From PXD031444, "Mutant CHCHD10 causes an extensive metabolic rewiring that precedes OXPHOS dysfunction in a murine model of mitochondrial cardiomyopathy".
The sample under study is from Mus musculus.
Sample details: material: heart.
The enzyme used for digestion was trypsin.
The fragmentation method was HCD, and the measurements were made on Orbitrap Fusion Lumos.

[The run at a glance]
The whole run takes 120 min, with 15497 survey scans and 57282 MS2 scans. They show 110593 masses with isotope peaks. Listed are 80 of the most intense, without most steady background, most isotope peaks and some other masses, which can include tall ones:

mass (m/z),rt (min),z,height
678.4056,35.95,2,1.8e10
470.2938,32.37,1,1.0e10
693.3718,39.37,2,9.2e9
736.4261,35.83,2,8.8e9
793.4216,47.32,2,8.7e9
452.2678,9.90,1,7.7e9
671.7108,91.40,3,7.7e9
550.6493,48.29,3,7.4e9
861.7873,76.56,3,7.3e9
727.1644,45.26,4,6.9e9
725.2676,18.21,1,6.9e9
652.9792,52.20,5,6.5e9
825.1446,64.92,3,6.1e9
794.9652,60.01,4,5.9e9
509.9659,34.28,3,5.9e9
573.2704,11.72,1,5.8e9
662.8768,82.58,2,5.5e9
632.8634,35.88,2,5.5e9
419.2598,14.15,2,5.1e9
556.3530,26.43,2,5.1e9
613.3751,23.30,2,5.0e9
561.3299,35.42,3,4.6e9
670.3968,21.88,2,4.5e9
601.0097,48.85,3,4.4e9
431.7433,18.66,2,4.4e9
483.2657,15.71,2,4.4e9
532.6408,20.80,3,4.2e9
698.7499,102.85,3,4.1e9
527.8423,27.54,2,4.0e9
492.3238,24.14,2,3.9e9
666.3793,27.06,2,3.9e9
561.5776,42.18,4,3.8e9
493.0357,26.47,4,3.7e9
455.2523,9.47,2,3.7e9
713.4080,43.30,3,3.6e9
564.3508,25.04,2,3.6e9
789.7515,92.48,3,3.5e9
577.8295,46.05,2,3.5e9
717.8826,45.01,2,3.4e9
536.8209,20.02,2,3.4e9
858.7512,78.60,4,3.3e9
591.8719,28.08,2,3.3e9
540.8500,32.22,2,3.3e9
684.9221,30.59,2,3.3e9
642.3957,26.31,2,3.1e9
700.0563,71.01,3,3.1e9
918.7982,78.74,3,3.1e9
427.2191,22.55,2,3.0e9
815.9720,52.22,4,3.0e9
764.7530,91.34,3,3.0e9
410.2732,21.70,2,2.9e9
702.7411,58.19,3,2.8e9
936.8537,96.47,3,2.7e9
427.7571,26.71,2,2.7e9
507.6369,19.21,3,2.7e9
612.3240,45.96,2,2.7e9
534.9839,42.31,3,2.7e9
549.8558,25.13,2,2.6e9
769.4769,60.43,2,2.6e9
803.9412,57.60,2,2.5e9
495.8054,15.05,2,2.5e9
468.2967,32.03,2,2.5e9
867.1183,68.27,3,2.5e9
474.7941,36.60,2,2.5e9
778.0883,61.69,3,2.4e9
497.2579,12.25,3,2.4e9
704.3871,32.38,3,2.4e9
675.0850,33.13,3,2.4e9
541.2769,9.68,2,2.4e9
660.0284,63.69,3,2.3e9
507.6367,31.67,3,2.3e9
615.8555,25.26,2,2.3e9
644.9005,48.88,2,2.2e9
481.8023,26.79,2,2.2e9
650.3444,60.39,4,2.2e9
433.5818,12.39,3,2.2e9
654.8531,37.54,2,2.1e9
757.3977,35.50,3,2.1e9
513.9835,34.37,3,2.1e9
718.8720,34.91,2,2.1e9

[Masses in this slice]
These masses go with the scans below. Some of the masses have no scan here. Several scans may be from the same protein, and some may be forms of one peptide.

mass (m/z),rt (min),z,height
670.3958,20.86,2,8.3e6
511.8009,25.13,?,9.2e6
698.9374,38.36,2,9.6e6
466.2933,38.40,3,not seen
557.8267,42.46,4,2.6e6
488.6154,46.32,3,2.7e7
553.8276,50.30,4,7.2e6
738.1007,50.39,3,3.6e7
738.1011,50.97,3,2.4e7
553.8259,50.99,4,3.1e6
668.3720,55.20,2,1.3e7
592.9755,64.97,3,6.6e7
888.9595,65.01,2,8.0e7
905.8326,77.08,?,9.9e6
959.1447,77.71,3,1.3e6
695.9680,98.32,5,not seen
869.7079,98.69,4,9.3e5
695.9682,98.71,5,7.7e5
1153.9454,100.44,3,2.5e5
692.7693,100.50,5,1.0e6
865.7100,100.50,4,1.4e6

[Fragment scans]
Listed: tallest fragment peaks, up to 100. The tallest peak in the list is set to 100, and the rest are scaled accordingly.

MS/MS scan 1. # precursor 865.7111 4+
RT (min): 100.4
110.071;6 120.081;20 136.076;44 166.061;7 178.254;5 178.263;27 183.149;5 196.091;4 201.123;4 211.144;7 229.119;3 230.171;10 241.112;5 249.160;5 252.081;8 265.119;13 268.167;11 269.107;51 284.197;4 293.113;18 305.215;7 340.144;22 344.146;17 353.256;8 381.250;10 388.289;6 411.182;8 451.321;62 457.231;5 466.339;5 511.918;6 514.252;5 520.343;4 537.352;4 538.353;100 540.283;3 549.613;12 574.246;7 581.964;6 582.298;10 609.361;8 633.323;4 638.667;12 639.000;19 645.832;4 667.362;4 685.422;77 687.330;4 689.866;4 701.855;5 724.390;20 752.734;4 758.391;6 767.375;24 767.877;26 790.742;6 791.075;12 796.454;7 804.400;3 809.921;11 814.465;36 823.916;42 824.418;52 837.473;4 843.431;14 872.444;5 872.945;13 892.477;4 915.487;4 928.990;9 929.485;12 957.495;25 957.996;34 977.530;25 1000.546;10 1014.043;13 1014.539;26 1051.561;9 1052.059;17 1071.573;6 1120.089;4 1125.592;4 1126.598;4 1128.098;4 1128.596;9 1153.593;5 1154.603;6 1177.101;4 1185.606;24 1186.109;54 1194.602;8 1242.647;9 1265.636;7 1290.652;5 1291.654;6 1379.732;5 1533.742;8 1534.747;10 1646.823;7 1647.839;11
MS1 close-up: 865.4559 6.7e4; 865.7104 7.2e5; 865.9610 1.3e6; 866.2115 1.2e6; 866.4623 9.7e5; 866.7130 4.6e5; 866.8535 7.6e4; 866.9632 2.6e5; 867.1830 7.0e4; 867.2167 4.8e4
Fragment ions: y1 +K[+304.2071] 451.321, y2 +S 538.353, y3 +F 685.422, y4 +E 814.465, y5 +Y 977.530, b2 +MH 269.107, b3 +A 340.144, b4 +A 411.182, b5 +Y 574.246, b6 +I 687.330, b7 +R 843.431, b11 1153.593, b12 +H 1290.652, b12 2+ 645.832, b14 +QD 1533.742, b14 2+ 767.375, b14 3+ 511.918, b15 +L 1646.823, b15 2+ 823.916, b15 3+ 549.613, b16 2+ +P 872.444, b16 3+ 581.964, b17 2+ +L 928.990, b18 2+ +G 957.495, b18 3+ 638.667, b19 2+ +L 1014.043, b21 2+ +LD 1128.098, b22 2+ +D 1185.606, b22 3+ 790.742, y2-H2O 520.343, y4-H2O 796.454, b22-NH3 2+ 1177.101, a2 241.112, internal-LP-CO 183.149, internal-DL-CO 201.123, internal-LP 211.144, internal-DL 229.119, internal-YE-CO 265.119, internal-PLG 268.167, internal-LGL 284.197, internal-YE 293.113, internal-LDD 344.146, internal-LPLG 381.250, internal-LLDD 457.231, internal-PLGLLD 609.361, imm(H) 110.071, imm(F) 120.081, imm(Y) 136.076, intact tag 305.215, b16 3+ M+1 582.298, b18 3+ M+1 639.000, b14 2+ M+1 767.877, b22 3+ M+1 791.075, b15 2+ M+1 824.418, b17 2+ M+1 929.485, b18 2+ M+1 957.996, b19 2+ M+1 1014.539, b21 2+ M+1 1128.596, b11 M+1 1154.603, b22 2+ M+1 1186.109, b12 M+1 1291.654, b14 M+1 1534.747, b15 M+1 1647.839
First choice: MHAAYIRPGGVHQDLPLGLLDDIYEFSK[+304.2071] (prob. 99%)

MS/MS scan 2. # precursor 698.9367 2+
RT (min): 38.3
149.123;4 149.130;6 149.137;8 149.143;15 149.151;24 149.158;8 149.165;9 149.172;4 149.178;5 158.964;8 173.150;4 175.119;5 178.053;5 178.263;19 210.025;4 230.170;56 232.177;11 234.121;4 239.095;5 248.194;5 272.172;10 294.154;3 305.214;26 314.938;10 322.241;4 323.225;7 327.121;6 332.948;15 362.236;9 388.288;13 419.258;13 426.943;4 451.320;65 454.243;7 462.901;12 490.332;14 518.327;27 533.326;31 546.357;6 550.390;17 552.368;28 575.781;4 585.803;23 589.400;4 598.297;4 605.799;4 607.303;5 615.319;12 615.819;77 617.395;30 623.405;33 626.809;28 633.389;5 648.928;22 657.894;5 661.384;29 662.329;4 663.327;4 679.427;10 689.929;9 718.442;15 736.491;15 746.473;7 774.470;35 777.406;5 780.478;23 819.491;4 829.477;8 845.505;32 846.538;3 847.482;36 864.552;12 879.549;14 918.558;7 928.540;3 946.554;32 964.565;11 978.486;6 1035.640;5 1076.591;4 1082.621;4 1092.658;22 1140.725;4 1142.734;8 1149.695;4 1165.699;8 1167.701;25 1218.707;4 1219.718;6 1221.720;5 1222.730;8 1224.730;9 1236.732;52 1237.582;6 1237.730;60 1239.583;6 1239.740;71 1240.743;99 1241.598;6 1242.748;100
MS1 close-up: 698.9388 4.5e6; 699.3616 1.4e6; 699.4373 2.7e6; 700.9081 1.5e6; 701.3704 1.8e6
Fragment ions: y1 +K[+304.2071] 451.320, y2 +V 550.390, y3 +E 679.427, y4 +T 780.478, y5 +V 879.549, y7 +GV 1035.640, b1 +[+304.2071]-G 362.236, b2 +G 419.258, b3 +V 518.327, b4 +V 617.395, b5 +T 718.442, b6 +E 847.482, b7 +V 946.554, b6-H2O 829.477, b7-H2O 928.540, a3 490.332, a4 589.400, a6 819.491, a7 918.558, precursor-H2O 2+ 689.929, intact tag 305.214
First choice: [+304.2071]-GGVVTEVK[+304.2071] (prob. 99%)

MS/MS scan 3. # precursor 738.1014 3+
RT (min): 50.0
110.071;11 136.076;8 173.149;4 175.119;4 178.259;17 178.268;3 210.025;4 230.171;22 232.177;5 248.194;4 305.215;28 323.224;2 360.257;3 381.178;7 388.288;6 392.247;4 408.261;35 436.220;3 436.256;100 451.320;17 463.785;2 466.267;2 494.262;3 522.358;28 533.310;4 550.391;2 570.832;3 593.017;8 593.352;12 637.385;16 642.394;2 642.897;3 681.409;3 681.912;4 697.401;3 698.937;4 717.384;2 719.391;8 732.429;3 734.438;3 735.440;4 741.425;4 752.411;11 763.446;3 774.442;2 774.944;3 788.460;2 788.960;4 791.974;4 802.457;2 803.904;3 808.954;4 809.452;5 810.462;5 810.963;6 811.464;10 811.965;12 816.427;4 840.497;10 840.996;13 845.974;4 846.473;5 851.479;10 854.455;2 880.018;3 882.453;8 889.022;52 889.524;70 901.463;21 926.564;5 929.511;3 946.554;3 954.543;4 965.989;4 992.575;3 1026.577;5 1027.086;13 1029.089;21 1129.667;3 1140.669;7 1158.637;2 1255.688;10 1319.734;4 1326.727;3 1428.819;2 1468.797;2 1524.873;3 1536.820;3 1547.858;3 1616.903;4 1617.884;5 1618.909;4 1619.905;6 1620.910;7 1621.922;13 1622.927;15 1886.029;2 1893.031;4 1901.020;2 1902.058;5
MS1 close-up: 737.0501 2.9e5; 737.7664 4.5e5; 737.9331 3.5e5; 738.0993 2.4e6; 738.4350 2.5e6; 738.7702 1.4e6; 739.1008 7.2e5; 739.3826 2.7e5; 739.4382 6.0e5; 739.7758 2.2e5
Fragment ions: y1 +K[+304.2071] 451.320, y2 +A 522.358, y3 +D 637.385, y4 +D 752.411, y5 +V 851.479, y6 2+ +K[+304.2071] 642.394, y7 2+ +I 698.937, y9 2+ +GE 791.974, y10 2+ +P 840.497, y11 2+ +P 889.022, y11 3+ 593.017, b1 +[+304.2071]-M 436.256, b2 +P 533.310, b5 +PGE 816.427, b6 +I 929.511, b7 2+ +K[+304.2071] 681.409, b9 2+ +VD 788.460, b10 2+ +D 845.974, y11-H2O 2+ 880.018, a1 408.261, precursor-NH3 3+ 732.429, internal-PPGE 381.178, internal-PPGEI 494.262, internal-PPGEIK[+304.2071] 926.564, intact tag 305.215, y11 3+ M+1 593.352, y6 2+ M+1 642.897, b7 2+ M+1 681.912, b9 2+ M+1 788.960, y10 2+ M+1 840.996, b10 2+ M+1 846.473, y11 2+ M+1 889.524
First choice: [+304.2071]-MPPGEIK[+304.2071]VDDAK[+304.2071] (prob. 99%)

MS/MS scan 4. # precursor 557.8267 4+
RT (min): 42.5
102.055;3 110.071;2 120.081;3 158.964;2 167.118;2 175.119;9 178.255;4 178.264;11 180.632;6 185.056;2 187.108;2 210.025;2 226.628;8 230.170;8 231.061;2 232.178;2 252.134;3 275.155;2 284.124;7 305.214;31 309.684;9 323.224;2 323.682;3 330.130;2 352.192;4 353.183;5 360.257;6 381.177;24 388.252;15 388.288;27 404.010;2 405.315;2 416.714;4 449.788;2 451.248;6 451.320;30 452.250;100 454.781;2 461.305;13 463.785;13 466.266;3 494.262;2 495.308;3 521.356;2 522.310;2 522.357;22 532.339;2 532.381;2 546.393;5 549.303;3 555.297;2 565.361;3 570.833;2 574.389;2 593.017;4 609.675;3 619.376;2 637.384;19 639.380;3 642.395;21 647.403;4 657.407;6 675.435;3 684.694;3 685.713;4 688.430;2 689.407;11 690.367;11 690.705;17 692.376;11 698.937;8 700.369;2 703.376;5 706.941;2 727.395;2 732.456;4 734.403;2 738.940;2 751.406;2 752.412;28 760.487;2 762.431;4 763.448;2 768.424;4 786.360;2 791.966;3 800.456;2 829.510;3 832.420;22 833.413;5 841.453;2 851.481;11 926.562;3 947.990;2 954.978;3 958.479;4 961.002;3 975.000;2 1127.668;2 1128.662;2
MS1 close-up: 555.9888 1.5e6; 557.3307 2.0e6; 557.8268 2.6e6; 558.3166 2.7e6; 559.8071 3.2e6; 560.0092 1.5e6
Relative to scan 3, the neutral mass is about 16.00 Da heavier. Shared peaks include that scan's y2, y3, y4, y5, y6 2+, y7 2+, y9 2+ and y11 3+. Shifted by that mass, divided by the ion's charge: scan 3's b1 to 452.250, b2 to 549.303, b5 to 832.420, b7 2+ to 689.407.
Fragment ions: y1 +K[+304.2071] 451.320, y2 +A 522.357, y3 +D 637.384, y4 +D 752.412, y5 +V 851.481, y6 2+ +K[+304.2071] 642.395, y7 2+ +I 698.937, y9 2+ +GE 791.966, y11 3+ +PP 593.017, b1 +[+304.2071]-M[+15.9949] 452.250, b2 +P 549.303, b4 +PG 703.376, b5 +E 832.420, b7 2+ +IK[+304.2071] 689.407, b8 2+ +V 738.940, y3-H2O 619.376, y4-H2O 734.403, b4-CH4SO 639.380, b5-CH4SO 768.424, internal-DD 231.061, internal-PPG 252.134, internal-PGE 284.124, internal-VDD 330.130, internal-PPGE 381.177, internal-PPGEI 494.262, internal-K[+304.2071]V 532.381, internal-IK[+304.2071] 546.393, internal-K[+304.2071]VD 647.403, internal-EIK[+304.2071] 675.435, internal-GEIK[+304.2071] 732.456, internal-IK[+304.2071]VD 760.487, internal-K[+304.2071]VDD 762.431, internal-PGEIK[+304.2071] 829.510, internal-PPGEIK[+304.2071] 926.562, imm(E) 102.055, intact tag 305.214
First choice: [+304.2071]-M[+15.9949]PPGEIK[+304.2071]VDDAK[+304.2071] (prob. 99%)

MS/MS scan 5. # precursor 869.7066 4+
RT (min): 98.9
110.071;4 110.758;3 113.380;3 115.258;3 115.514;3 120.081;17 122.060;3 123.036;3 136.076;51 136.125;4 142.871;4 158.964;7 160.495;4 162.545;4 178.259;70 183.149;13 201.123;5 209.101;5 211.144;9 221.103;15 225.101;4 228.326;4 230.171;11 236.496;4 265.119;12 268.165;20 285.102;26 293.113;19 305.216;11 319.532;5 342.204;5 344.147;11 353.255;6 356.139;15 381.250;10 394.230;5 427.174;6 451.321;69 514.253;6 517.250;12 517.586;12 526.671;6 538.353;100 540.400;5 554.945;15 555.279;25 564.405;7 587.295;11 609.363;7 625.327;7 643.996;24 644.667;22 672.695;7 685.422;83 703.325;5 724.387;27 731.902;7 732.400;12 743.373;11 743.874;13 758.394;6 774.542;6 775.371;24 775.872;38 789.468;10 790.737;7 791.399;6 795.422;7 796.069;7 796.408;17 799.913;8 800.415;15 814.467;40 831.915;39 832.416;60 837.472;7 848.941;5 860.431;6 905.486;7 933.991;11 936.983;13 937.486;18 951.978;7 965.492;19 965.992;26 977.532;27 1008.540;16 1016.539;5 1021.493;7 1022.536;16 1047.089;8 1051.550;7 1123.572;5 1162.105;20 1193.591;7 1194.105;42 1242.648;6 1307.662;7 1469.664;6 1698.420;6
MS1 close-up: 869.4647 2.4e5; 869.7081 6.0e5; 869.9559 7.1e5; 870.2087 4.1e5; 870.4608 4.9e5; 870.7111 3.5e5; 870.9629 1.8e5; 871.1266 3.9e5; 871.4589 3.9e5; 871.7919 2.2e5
Compared with scan 1, this peptide measures about 15.98 Da heavier. Shared peaks include that scan's y1, y2, y3, y4 and y5. Shifted by that mass, divided by the ion's charge: scan 1's b4 to 427.174, b6 to 703.325, b14 2+ to 775.371, b14 3+ to 517.250, b15 2+ to 831.915.
Fragment ions: y1 +K[+304.2071] 451.321, y2 +S 538.353, y3 +F 685.422, y4 +E 814.467, y5 +Y 977.532, b2 +M[+15.9949]H 285.102, b3 +A 356.139, b4 +A 427.174, b6 +YI 703.325, b14 2+ 775.371, b14 3+ 517.250, b15 2+ +L 831.915, b15 3+ 554.945, b16 3+ +P 587.295, b17 2+ +L 936.983, b18 2+ +G 965.492, b18 3+ 643.996, b22 3+ 796.069, b2-CH4SO 221.103, b7-CH4SO 795.422, b12-CH4SO 1242.648, internal-LP-CO 183.149, internal-LP 211.144, internal-YE-CO 265.119, internal-PLG 268.165, internal-YE 293.113, internal-LLD 342.204, internal-LDD 344.147, internal-LPLG 381.250, internal-PLGLLD 609.363, imm(H) 110.071, imm(F) 120.081, imm(Y) 136.076, intact tag 305.216, b14 3+ M+1 517.586, b15 3+ M+1 555.279, b14 2+ M+1 775.872, b22 3+ M+1 796.408, b15 2+ M+1 832.416, b17 2+ M+1 937.486, b18 2+ M+1 965.992
First choice: M[+15.9949]HAAYIRPGGVHQDLPLGLLDDIYEFSK[+304.2071] (prob. 90%) or MH[+15.9949]AAYIRPGGVHQDLPLGLLDDIYEFSK[+304.2071] (prob. 5%)
The doubt is over which residue is modified.

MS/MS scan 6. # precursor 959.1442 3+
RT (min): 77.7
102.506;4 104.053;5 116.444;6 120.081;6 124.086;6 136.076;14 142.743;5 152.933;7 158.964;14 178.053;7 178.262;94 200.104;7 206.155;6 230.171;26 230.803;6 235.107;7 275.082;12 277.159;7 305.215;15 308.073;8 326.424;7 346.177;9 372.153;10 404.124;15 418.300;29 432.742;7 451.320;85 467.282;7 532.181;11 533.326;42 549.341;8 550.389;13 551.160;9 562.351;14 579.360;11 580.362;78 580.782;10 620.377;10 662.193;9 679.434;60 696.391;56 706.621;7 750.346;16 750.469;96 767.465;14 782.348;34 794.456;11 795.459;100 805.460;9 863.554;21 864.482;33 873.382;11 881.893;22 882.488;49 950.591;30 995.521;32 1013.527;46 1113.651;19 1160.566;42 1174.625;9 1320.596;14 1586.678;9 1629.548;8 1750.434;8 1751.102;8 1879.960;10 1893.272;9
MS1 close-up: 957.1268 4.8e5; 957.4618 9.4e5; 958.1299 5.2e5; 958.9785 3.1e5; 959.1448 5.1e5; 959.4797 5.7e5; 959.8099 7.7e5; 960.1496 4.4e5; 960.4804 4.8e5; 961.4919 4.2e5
Fragment ions: y1 +K[+304.2071] 451.320, y2 +E 580.362, y3 +V 679.434, y4 +A 750.469, y5 +I 863.554, y6 +S 950.591, y7 +Y 1113.651, b1 +[+304.2071]-L 418.300, b2 +D 533.326, b3 +Y 696.391, b4 +V 795.459, b5 +S 882.488, b6 +M 1013.527, b7 +M[+15.9949] 1160.566, b8 +C[+57.0215] 1320.596, y2-H2O 562.351, y6-NH3 2+ 467.282, b5-H2O 864.482, b6-H2O 995.521, a4 767.465, internal-QA 200.104, internal-AY 235.107, internal-C[+57.0215]N 275.082, internal-M[+15.9949]C[+57.0215] 308.073, internal-NEQ 372.153, internal-C[+57.0215]NE 404.124, internal-C[+57.0215]NEQ 532.181, internal-M[+15.9949]C[+57.0215]NE 551.160, imm(M) 104.053, imm(Y) 136.076, intact tag 305.215
First choice: [+304.2071]-LDYVSMM[+15.9949]C[+57.0215]NEQAYSIAVEK[+304.2071] (prob. 99%)

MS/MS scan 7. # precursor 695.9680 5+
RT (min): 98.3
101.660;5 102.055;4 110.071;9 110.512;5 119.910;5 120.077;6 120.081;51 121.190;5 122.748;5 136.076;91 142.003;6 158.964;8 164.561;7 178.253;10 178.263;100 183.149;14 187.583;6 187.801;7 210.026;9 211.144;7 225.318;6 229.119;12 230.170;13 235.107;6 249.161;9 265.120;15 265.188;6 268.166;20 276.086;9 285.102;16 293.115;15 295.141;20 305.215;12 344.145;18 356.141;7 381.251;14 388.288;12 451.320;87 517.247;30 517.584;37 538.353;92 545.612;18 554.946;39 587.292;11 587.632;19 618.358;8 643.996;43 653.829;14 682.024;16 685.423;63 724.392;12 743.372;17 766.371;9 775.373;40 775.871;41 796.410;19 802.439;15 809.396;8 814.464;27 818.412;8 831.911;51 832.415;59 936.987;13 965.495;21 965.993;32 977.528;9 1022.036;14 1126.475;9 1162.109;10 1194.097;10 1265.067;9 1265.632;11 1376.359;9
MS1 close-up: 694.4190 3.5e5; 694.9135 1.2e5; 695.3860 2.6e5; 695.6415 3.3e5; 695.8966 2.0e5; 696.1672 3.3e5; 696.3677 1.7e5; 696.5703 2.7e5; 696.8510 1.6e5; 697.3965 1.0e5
Same neutral mass as scan 5, at another charge. Recurring here: that scan's b17 2+, b18 2+, b18 3+, y1, y2, y3, y4 and y5.
Fragment ions: y1 +K[+304.2071] 451.320, y2 +S 538.353, y3 +F 685.423, y4 +E 814.464, y5 +Y 977.528, y11 2+ 802.439, b2 +M[+15.9949]H 285.102, b3 +A 356.141, b12 2+ 653.829, b14 2+ +QD 775.373, b14 3+ 517.247, b15 2+ +L 831.911, b15 3+ 554.946, b16 3+ +P 587.292, b17 2+ +L 936.987, b18 2+ +G 965.495, b18 3+ 643.996, b19 2+ +L 1022.036, b14-H2O 2+ 766.371, internal-LP-CO 183.149, internal-LP 211.144, internal-DL 229.119, internal-AY 235.107, internal-YE-CO 265.120, internal-PLG 268.166, internal-YE 293.115, internal-LDD 344.145, internal-LPLG 381.251, imm(E) 102.055, imm(H) 110.071, imm(F) 120.081, imm(Y) 136.076, intact tag 305.215, b14 3+ M+1 517.584, b14 2+ M+1 775.871, b15 2+ M+1 832.415, b18 2+ M+1 965.993
First choice: M[+15.9949]HAAYIRPGGVHQDLPLGLLDDIYEFSK[+304.2071] (prob. 85%) or MH[+15.9949]AAYIRPGGVHQDLPLGLLDDIYEFSK[+304.2071] (prob. 10%)
The doubt is over which residue is modified.

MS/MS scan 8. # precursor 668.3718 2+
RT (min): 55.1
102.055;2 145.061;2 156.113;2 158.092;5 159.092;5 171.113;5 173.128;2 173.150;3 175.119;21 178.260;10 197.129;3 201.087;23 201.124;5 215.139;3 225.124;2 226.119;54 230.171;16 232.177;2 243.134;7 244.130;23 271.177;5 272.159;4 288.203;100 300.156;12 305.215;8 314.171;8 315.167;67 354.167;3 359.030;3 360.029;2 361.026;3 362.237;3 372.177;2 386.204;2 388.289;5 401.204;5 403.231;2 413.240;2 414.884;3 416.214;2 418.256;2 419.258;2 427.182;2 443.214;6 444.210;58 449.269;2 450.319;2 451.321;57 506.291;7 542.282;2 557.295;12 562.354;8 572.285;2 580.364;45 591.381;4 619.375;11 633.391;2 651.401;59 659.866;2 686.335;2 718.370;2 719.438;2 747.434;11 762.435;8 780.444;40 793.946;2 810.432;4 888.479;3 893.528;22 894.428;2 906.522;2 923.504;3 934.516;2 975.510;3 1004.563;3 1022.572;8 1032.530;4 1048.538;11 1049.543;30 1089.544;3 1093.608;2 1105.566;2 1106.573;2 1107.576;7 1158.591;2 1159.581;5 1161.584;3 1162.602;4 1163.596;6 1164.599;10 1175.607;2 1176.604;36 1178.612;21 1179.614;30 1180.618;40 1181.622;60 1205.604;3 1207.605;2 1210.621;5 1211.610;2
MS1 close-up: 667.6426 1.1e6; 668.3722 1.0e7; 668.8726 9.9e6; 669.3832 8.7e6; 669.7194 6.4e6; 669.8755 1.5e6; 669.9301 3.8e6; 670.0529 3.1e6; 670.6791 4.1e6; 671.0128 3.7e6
Fragment ions: y1 +R 175.119, y2 +L 288.203, y3 +D 403.231, b1 +[+304.2071]-G 362.237, b2 +S 449.269, b3 +G 506.291, b4 +I 619.375, b5 +Q 747.434, b7 +WD 1048.538, y1-NH3 158.092, y2-NH3 271.177, y3-NH3 386.204, y4-NH3 572.285, a4 591.381, a5 719.438, imm(W) 159.092, intact tag 305.215
First choice: [+304.2071]-GSGIQWDLR (prob. 99%)

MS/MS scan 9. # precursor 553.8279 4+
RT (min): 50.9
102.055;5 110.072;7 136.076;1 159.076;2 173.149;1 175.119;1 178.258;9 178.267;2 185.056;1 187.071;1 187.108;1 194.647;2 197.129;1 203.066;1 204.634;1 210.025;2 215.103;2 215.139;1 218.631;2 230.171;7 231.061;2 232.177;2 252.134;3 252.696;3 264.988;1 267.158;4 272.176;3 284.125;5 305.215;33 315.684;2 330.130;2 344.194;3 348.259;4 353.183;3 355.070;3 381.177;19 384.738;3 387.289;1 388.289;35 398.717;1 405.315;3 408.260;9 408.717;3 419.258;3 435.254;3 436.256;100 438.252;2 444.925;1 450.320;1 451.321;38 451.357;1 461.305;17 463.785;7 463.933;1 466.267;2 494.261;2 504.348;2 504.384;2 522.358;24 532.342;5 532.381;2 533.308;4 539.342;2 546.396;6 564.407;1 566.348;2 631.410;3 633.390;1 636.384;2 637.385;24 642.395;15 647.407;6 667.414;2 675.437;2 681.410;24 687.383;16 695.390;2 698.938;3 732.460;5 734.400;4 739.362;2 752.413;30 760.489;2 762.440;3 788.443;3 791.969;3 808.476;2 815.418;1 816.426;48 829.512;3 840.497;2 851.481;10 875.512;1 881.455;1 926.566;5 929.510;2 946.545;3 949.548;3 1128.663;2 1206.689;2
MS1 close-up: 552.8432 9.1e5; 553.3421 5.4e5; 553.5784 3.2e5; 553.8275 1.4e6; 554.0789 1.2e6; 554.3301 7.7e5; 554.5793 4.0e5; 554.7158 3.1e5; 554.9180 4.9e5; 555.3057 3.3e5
The same neutral mass as scan 3, in a different charge state. Recurring here: that scan's y2, y3, y4, y5, y6 2+, y7 2+, y9 2+ and y10 2+.
Fragment ions: y1 +K[+304.2071] 451.321, y2 +A 522.358, y3 +D 637.385, y4 +D 752.413, y5 +V 851.481, y6 2+ +K[+304.2071] 642.395, y7 2+ +I 698.938, y9 2+ +GE 791.969, y10 2+ +P 840.497, b1 +[+304.2071]-M 436.256, b2 +P 533.308, b4 +PG 687.383, b5 +E 816.426, b6 +I 929.510, b7 2+ +K[+304.2071] 681.410, y2-H2O 504.348, y4-H2O 734.400, y6-H2O 2+ 633.390, a1 408.260, internal-GE-CO 159.076, internal-GE 187.071, internal-VD-CO 187.108, internal-DD-CO 203.066, internal-VD 215.103, internal-DD 231.061, internal-PPG 252.134, internal-PGE 284.125, internal-VDD 330.130, internal-PPGE 381.177, internal-PPGEI 494.261, internal-K[+304.2071]V-CO 504.384, internal-K[+304.2071]V 532.381, internal-IK[+304.2071] 546.396, internal-K[+304.2071]VD 647.407, internal-EIK[+304.2071] 675.437, internal-GEIK[+304.2071] 732.460, internal-IK[+304.2071]VD 760.489, internal-PGEIK[+304.2071] 829.512, internal-PPGEIK[+304.2071] 926.566, imm(E) 102.055, intact tag 305.215
First choice: [+304.2071]-MPPGEIK[+304.2071]VDDAK[+304.2071] (prob. 99%)

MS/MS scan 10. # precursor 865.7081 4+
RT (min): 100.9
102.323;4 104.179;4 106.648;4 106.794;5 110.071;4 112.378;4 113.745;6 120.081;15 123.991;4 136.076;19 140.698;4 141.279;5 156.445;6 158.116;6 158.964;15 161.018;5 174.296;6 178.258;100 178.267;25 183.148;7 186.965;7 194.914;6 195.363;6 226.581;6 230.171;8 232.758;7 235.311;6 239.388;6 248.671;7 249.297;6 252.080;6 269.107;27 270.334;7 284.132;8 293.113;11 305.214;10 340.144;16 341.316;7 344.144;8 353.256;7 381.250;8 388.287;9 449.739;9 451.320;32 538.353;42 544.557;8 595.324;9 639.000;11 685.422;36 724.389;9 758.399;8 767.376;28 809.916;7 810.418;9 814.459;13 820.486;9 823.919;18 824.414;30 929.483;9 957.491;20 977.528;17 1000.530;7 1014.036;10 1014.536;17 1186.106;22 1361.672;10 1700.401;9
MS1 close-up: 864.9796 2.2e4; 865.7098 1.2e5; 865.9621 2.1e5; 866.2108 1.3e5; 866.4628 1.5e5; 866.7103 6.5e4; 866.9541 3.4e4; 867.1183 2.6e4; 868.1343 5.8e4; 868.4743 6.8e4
The same precursor as scan 1. Shared peaks include scan 1's b15 2+, b18 2+, b19 2+, y1, y2, y3, y4 and y5.
Fragment ions: y1 +K[+304.2071] 451.320, y2 +S 538.353, y3 +F 685.422, y4 +E 814.459, y5 +Y 977.528, b2 +MH 269.107, b3 +A 340.144, b14 2+ 767.376, b15 2+ +L 823.919, b18 2+ +PLG 957.491, b19 2+ +L 1014.036, internal-LDD 344.144, internal-LPLG 381.250, imm(H) 110.071, imm(F) 120.081, imm(Y) 136.076, intact tag 305.214, b15 2+ M+1 824.414, b19 2+ M+1 1014.536
First choice: MHAAYIRPGGVHQDLPLGLLDDIYEFSK[+304.2071] (prob. 90%)

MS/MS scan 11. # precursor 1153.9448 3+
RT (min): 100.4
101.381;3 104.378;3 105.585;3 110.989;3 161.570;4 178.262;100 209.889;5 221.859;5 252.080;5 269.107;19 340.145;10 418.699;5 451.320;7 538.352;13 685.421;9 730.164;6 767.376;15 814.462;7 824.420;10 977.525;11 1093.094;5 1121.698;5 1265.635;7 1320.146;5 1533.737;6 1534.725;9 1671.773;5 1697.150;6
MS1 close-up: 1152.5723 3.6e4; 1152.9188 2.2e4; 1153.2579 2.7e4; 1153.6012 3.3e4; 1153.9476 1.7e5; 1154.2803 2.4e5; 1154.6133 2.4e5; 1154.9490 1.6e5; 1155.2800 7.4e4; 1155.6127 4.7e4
Same neutral mass as scan 1, at another charge and at about the same time. Shared peaks include that scan's b3, b14, b14 2+, y1, y2, y3, y4 and y5.
Fragment ions: y1 +K[+304.2071] 451.320, y2 +S 538.352, y3 +F 685.421, y4 +E 814.462, y5 +Y 977.525, b2 +MH 269.107, b3 +A 340.145, b14 1533.737, b14 2+ 767.376, b3-H2O 2+ 161.570
First choice: MHAAYIRPGGVHQDLPLGLLDDIYEFSK[+304.2071] (prob. 90%)

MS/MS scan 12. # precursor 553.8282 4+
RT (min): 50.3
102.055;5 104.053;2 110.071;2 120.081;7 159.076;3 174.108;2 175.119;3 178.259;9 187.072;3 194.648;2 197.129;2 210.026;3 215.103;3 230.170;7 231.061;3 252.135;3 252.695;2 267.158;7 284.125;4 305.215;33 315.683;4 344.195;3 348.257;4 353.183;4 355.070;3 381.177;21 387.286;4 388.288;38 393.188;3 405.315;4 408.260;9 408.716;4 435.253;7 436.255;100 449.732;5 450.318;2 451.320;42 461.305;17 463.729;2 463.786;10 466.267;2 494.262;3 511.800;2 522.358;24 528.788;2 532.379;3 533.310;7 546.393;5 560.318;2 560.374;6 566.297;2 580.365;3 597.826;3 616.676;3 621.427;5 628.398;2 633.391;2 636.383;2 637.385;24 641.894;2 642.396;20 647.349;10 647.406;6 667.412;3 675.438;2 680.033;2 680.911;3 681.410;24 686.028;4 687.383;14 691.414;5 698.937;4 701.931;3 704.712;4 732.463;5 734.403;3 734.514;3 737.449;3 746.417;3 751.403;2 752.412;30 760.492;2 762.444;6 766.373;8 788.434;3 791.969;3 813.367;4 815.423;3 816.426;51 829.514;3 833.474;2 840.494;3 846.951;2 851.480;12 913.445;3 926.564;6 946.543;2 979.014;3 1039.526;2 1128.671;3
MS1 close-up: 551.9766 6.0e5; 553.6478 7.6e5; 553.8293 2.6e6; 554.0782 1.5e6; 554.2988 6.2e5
Same precursor as scan 9. Shared peaks include scan 9's y2, y3, y4, y5, y6 2+, y7 2+, y9 2+ and y10 2+.
Fragment ions: y1 +K[+304.2071] 451.320, y2 +A 522.358, y3 +D 637.385, y4 +D 752.412, y5 +V 851.480, y6 2+ +K[+304.2071] 642.396, y7 2+ +I 698.937, y9 2+ +GE 791.969, y10 2+ +P 840.494, b1 +[+304.2071]-M 436.255, b2 +P 533.310, b4 +PG 687.383, b5 +E 816.426, b7 2+ +IK[+304.2071] 681.410, y4-H2O 734.403, y5-H2O 833.474, y6-H2O 2+ 633.391, a1 408.260, a5 788.434, internal-GE-CO 159.076, internal-GE 187.072, internal-VD 215.103, internal-DD 231.061, internal-PPG 252.135, internal-PGE 284.125, internal-PPGE 381.177, internal-PPGEI 494.262, internal-K[+304.2071]V 532.379, internal-IK[+304.2071] 546.393, internal-K[+304.2071]VD 647.406, internal-EIK[+304.2071] 675.438, internal-GEIK[+304.2071] 732.463, internal-IK[+304.2071]VD 760.492, internal-PGEIK[+304.2071] 829.514, internal-PPGEIK[+304.2071] 926.564, imm(E) 102.055, imm(M) 104.053, intact tag 305.215
First choice: [+304.2071]-MPPGEIK[+304.2071]VDDAK[+304.2071] (prob. 99%)

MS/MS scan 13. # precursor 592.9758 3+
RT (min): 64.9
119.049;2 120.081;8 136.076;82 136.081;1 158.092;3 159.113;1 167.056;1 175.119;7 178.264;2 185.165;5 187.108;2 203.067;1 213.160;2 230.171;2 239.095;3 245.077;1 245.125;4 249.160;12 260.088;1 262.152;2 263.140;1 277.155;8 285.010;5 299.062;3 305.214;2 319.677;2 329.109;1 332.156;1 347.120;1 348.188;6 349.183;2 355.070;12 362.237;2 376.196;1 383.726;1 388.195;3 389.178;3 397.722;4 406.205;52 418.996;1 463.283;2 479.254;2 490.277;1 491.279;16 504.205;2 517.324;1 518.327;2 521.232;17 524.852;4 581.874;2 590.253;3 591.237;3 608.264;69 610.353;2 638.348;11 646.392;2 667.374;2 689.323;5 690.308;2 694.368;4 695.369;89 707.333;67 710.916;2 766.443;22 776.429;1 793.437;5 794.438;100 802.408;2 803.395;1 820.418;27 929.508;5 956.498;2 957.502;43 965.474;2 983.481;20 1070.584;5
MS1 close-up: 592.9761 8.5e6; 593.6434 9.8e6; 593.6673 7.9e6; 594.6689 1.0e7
Fragment ions: y1 +R 175.119, y2 +S 262.152, y3 +S 349.183, y4 +G 406.205, y5 +D 521.232, y6 +S 608.264, y7 +V 707.333, y8 +L 820.418, y9 +Y 983.481, b1 +[+304.2071]-G 362.237, b2 +E 491.279, b3 +F 638.348, b4 +G 695.369, b5 +V 794.438, b6 +Y 957.502, b7 +L 1070.584, y1-NH3 158.092, y2-NH3 245.125, y3-NH3 332.156, y4-H2O 388.195, y4-NH3 389.178, y5-NH3 504.205, y6-H2O 590.253, y6-NH3 591.237, y7-H2O 689.323, y7-NH3 690.308, y8-H2O 802.408, y8-NH3 803.395, y9-H2O 965.474, b5-H2O 776.429, a2 463.283, a3 610.353, a4 667.374, a5 766.443, a6 929.508, internal-VS-CO 159.113, internal-LV-CO 185.165, internal-VS 187.108, internal-SD 203.067, internal-LV 213.160, internal-YL-CO 249.160, internal-SDG 260.088, internal-VY 263.140, internal-YL 277.155, internal-SDGS 347.120, imm(F) 120.081, imm(Y) 136.076, intact tag 305.214
First choice: [+304.2071]-GEFGVYLVSDGSSR (prob. 99%)

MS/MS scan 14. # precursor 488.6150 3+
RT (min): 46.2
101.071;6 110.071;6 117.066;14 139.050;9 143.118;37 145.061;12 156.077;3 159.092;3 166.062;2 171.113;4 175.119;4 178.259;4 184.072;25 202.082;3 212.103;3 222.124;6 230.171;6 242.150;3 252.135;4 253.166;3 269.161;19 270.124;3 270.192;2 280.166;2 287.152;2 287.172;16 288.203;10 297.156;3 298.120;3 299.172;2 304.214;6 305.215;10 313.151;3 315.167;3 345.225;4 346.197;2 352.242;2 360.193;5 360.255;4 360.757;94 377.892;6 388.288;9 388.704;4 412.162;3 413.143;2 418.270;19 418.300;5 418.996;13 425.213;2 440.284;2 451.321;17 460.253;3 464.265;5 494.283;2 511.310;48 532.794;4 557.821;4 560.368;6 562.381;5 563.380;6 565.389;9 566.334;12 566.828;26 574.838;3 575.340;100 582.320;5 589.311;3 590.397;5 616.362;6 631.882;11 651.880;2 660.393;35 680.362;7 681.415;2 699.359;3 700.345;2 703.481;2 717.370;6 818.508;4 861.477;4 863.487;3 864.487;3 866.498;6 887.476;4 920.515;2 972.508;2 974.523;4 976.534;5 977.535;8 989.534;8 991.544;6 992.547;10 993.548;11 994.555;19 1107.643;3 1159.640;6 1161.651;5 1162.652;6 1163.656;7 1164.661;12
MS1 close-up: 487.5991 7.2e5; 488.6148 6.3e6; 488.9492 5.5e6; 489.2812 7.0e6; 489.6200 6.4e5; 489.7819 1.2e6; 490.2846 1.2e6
Fragment ions: y1 +K[+304.2071] 451.321, y2 2+ +R 304.214, y3 2+ +L 360.757, y4 2+ +D 418.270, y5 2+ +W 511.310, y6 2+ +Q 575.340, y7 2+ +I 631.882, y8 2+ +G 660.393, b2 +GS 145.061, b3 +G 202.082, b4 +I 315.167, y2-NH3 590.397, y3-NH3 703.481, y3-NH3 2+ 352.242, y4-NH3 818.508, y6-H2O 2+ 566.334, y6-NH3 2+ 566.828, y8-NH3 2+ 651.880, b3-H2O 184.072, b4-H2O 297.156, b5-H2O 425.213, a2 117.066, a4 287.172, internal-GI-CO 143.118, internal-GI 171.113, internal-IQ 242.150, internal-LR 270.192, internal-GIQ 299.172, imm(Q) 101.071, imm(W) 159.092, intact tag 305.215
First choice: GSGIQWDLRK[+304.2071] (prob. 99%)

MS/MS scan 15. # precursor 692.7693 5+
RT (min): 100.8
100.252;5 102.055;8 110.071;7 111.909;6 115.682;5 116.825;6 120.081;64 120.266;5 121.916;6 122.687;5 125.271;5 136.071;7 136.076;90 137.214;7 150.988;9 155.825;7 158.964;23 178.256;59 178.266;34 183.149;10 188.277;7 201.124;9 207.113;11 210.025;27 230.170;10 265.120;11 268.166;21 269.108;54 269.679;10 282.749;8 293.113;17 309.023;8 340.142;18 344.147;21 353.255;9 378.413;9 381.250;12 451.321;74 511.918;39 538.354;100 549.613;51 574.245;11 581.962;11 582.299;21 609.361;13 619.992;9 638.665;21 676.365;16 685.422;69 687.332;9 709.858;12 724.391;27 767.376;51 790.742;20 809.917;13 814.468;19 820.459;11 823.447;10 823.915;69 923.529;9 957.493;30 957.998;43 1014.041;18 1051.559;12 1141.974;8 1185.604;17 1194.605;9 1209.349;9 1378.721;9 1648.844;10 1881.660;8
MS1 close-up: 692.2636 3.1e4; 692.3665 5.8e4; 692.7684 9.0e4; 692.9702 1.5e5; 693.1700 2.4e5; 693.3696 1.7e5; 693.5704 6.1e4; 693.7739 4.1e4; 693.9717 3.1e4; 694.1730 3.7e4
The same neutral mass as scan 11, at another charge and at about the same time. Recurring here: that scan's b2, b3, b14 2+, y1, y2, y3 and y4.
Fragment ions: y1 +K[+304.2071] 451.321, y2 +S 538.354, y2 2+ 269.679, y3 +F 685.422, y4 +E 814.468, b2 +MH 269.108, b3 +A 340.142, b5 +AY 574.245, b6 +I 687.332, b13 2+ 709.858, b14 2+ +D 767.376, b14 3+ 511.918, b15 2+ +L 823.915, b15 3+ 549.613, b16 3+ +P 581.962, b18 2+ +LG 957.493, b18 3+ 638.665, b19 2+ +L 1014.041, b19 3+ 676.365, b22 2+ +LDD 1185.604, b22 3+ 790.742, y22-NH3 2+ 1378.721, internal-YE-CO 265.120, internal-PLG 268.166, internal-YE 293.113, internal-LDD 344.147, internal-LPLG 381.250, internal-PLGLLD 609.361, imm(E) 102.055, imm(H) 110.071, imm(F) 120.081, imm(Y) 136.076, b16 3+ M+1 582.299, b18 2+ M+1 957.998
First choice: MHAAYIRPGGVHQDLPLGLLDDIYEFSK[+304.2071] (prob. 99%)

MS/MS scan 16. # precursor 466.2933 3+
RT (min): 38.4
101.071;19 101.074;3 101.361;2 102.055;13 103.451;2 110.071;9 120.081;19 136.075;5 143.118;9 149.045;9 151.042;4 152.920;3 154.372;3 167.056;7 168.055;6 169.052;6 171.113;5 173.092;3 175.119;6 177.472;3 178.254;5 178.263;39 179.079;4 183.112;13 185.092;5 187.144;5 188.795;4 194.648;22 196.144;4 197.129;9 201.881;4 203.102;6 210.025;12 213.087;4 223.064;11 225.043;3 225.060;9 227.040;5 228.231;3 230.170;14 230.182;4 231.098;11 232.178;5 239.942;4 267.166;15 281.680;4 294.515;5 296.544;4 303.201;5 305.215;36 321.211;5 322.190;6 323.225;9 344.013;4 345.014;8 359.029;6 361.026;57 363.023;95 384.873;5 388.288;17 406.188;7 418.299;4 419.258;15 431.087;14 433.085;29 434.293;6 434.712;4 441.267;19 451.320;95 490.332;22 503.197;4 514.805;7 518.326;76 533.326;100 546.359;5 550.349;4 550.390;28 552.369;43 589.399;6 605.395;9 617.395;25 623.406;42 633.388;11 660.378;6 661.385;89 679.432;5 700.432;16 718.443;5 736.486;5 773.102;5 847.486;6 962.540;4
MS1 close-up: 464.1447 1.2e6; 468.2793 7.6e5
Same neutral mass as scan 2, at another charge and at about the same time. Shared peaks include that scan's b2, b3, b4, b5, b6, y1, y2 and y3.
Fragment ions: y1 +K[+304.2071] 451.320, y2 +V 550.390, y3 +E 679.432, b2 +[+304.2071]-GG 419.258, b3 +V 518.326, b4 +V 617.395, b5 +T 718.443, b6 +E 847.486, y1-NH3 434.293, b5-H2O 700.432, a3 490.332, a4 589.399, imm(E) 102.055, intact tag 305.215
First choice: [+304.2071]-GGVVTEVK[+304.2071] (prob. 98%)

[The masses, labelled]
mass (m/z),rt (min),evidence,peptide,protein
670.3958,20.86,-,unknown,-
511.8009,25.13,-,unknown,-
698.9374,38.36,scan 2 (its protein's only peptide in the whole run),[+304.2071]-GGVVTEVK[+304.2071],Uba7 (rests on one peptide)
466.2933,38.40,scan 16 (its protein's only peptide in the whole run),[+304.2071]-GGVVTEVK[+304.2071],Uba7 (rests on one peptide)
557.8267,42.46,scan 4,[+304.2071]-M[+15.9949]PPGEIK[+304.2071]VDDAK[+304.2071],Ndufs2
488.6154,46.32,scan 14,GSGIQWDLRK[+304.2071],Ndufs2
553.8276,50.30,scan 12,[+304.2071]-MPPGEIK[+304.2071]VDDAK[+304.2071],Ndufs2
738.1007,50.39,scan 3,[+304.2071]-MPPGEIK[+304.2071]VDDAK[+304.2071],Ndufs2
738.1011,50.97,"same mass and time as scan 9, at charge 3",[+304.2071]-MPPGEIK[+304.2071]VDDAK[+304.2071],Ndufs2
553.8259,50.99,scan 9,[+304.2071]-MPPGEIK[+304.2071]VDDAK[+304.2071],Ndufs2
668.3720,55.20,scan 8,[+304.2071]-GSGIQWDLR,Ndufs2
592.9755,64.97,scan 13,[+304.2071]-GEFGVYLVSDGSSR,Ndufs2
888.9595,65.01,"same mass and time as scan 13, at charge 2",[+304.2071]-GEFGVYLVSDGSSR,Ndufs2
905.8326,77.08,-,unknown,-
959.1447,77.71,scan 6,[+304.2071]-LDYVSMM[+15.9949]C[+57.0215]NEQAYSIAVEK[+304.2071],Ndufs2
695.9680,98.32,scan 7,M[+15.9949]HAAYIRPGGVHQDLPLGLLDDIYEFSK[+304.2071] (site uncertain),Ndufs2
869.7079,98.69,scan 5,M[+15.9949]HAAYIRPGGVHQDLPLGLLDDIYEFSK[+304.2071] (site uncertain),Ndufs2
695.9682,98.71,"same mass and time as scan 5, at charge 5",M[+15.9949]HAAYIRPGGVHQDLPLGLLDDIYEFSK[+304.2071] (site uncertain),Ndufs2
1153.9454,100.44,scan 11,MHAAYIRPGGVHQDLPLGLLDDIYEFSK[+304.2071],Ndufs2
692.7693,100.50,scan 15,MHAAYIRPGGVHQDLPLGLLDDIYEFSK[+304.2071],Ndufs2
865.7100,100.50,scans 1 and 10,MHAAYIRPGGVHQDLPLGLLDDIYEFSK[+304.2071],Ndufs2

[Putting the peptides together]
- Scans 1, 3, 4, 5, 6, 7, 8, 9, 10, 11, 12, 13, 14 and 15: 6 peptides of NADH dehydrogenase [ubiquinone] iron-sulfur protein 2, mitochondrial (Ndufs2, Q91WD5). These scans cover residues 139-157, 222-249, 295-304, 351-362 and 405-418 of its 463 residues.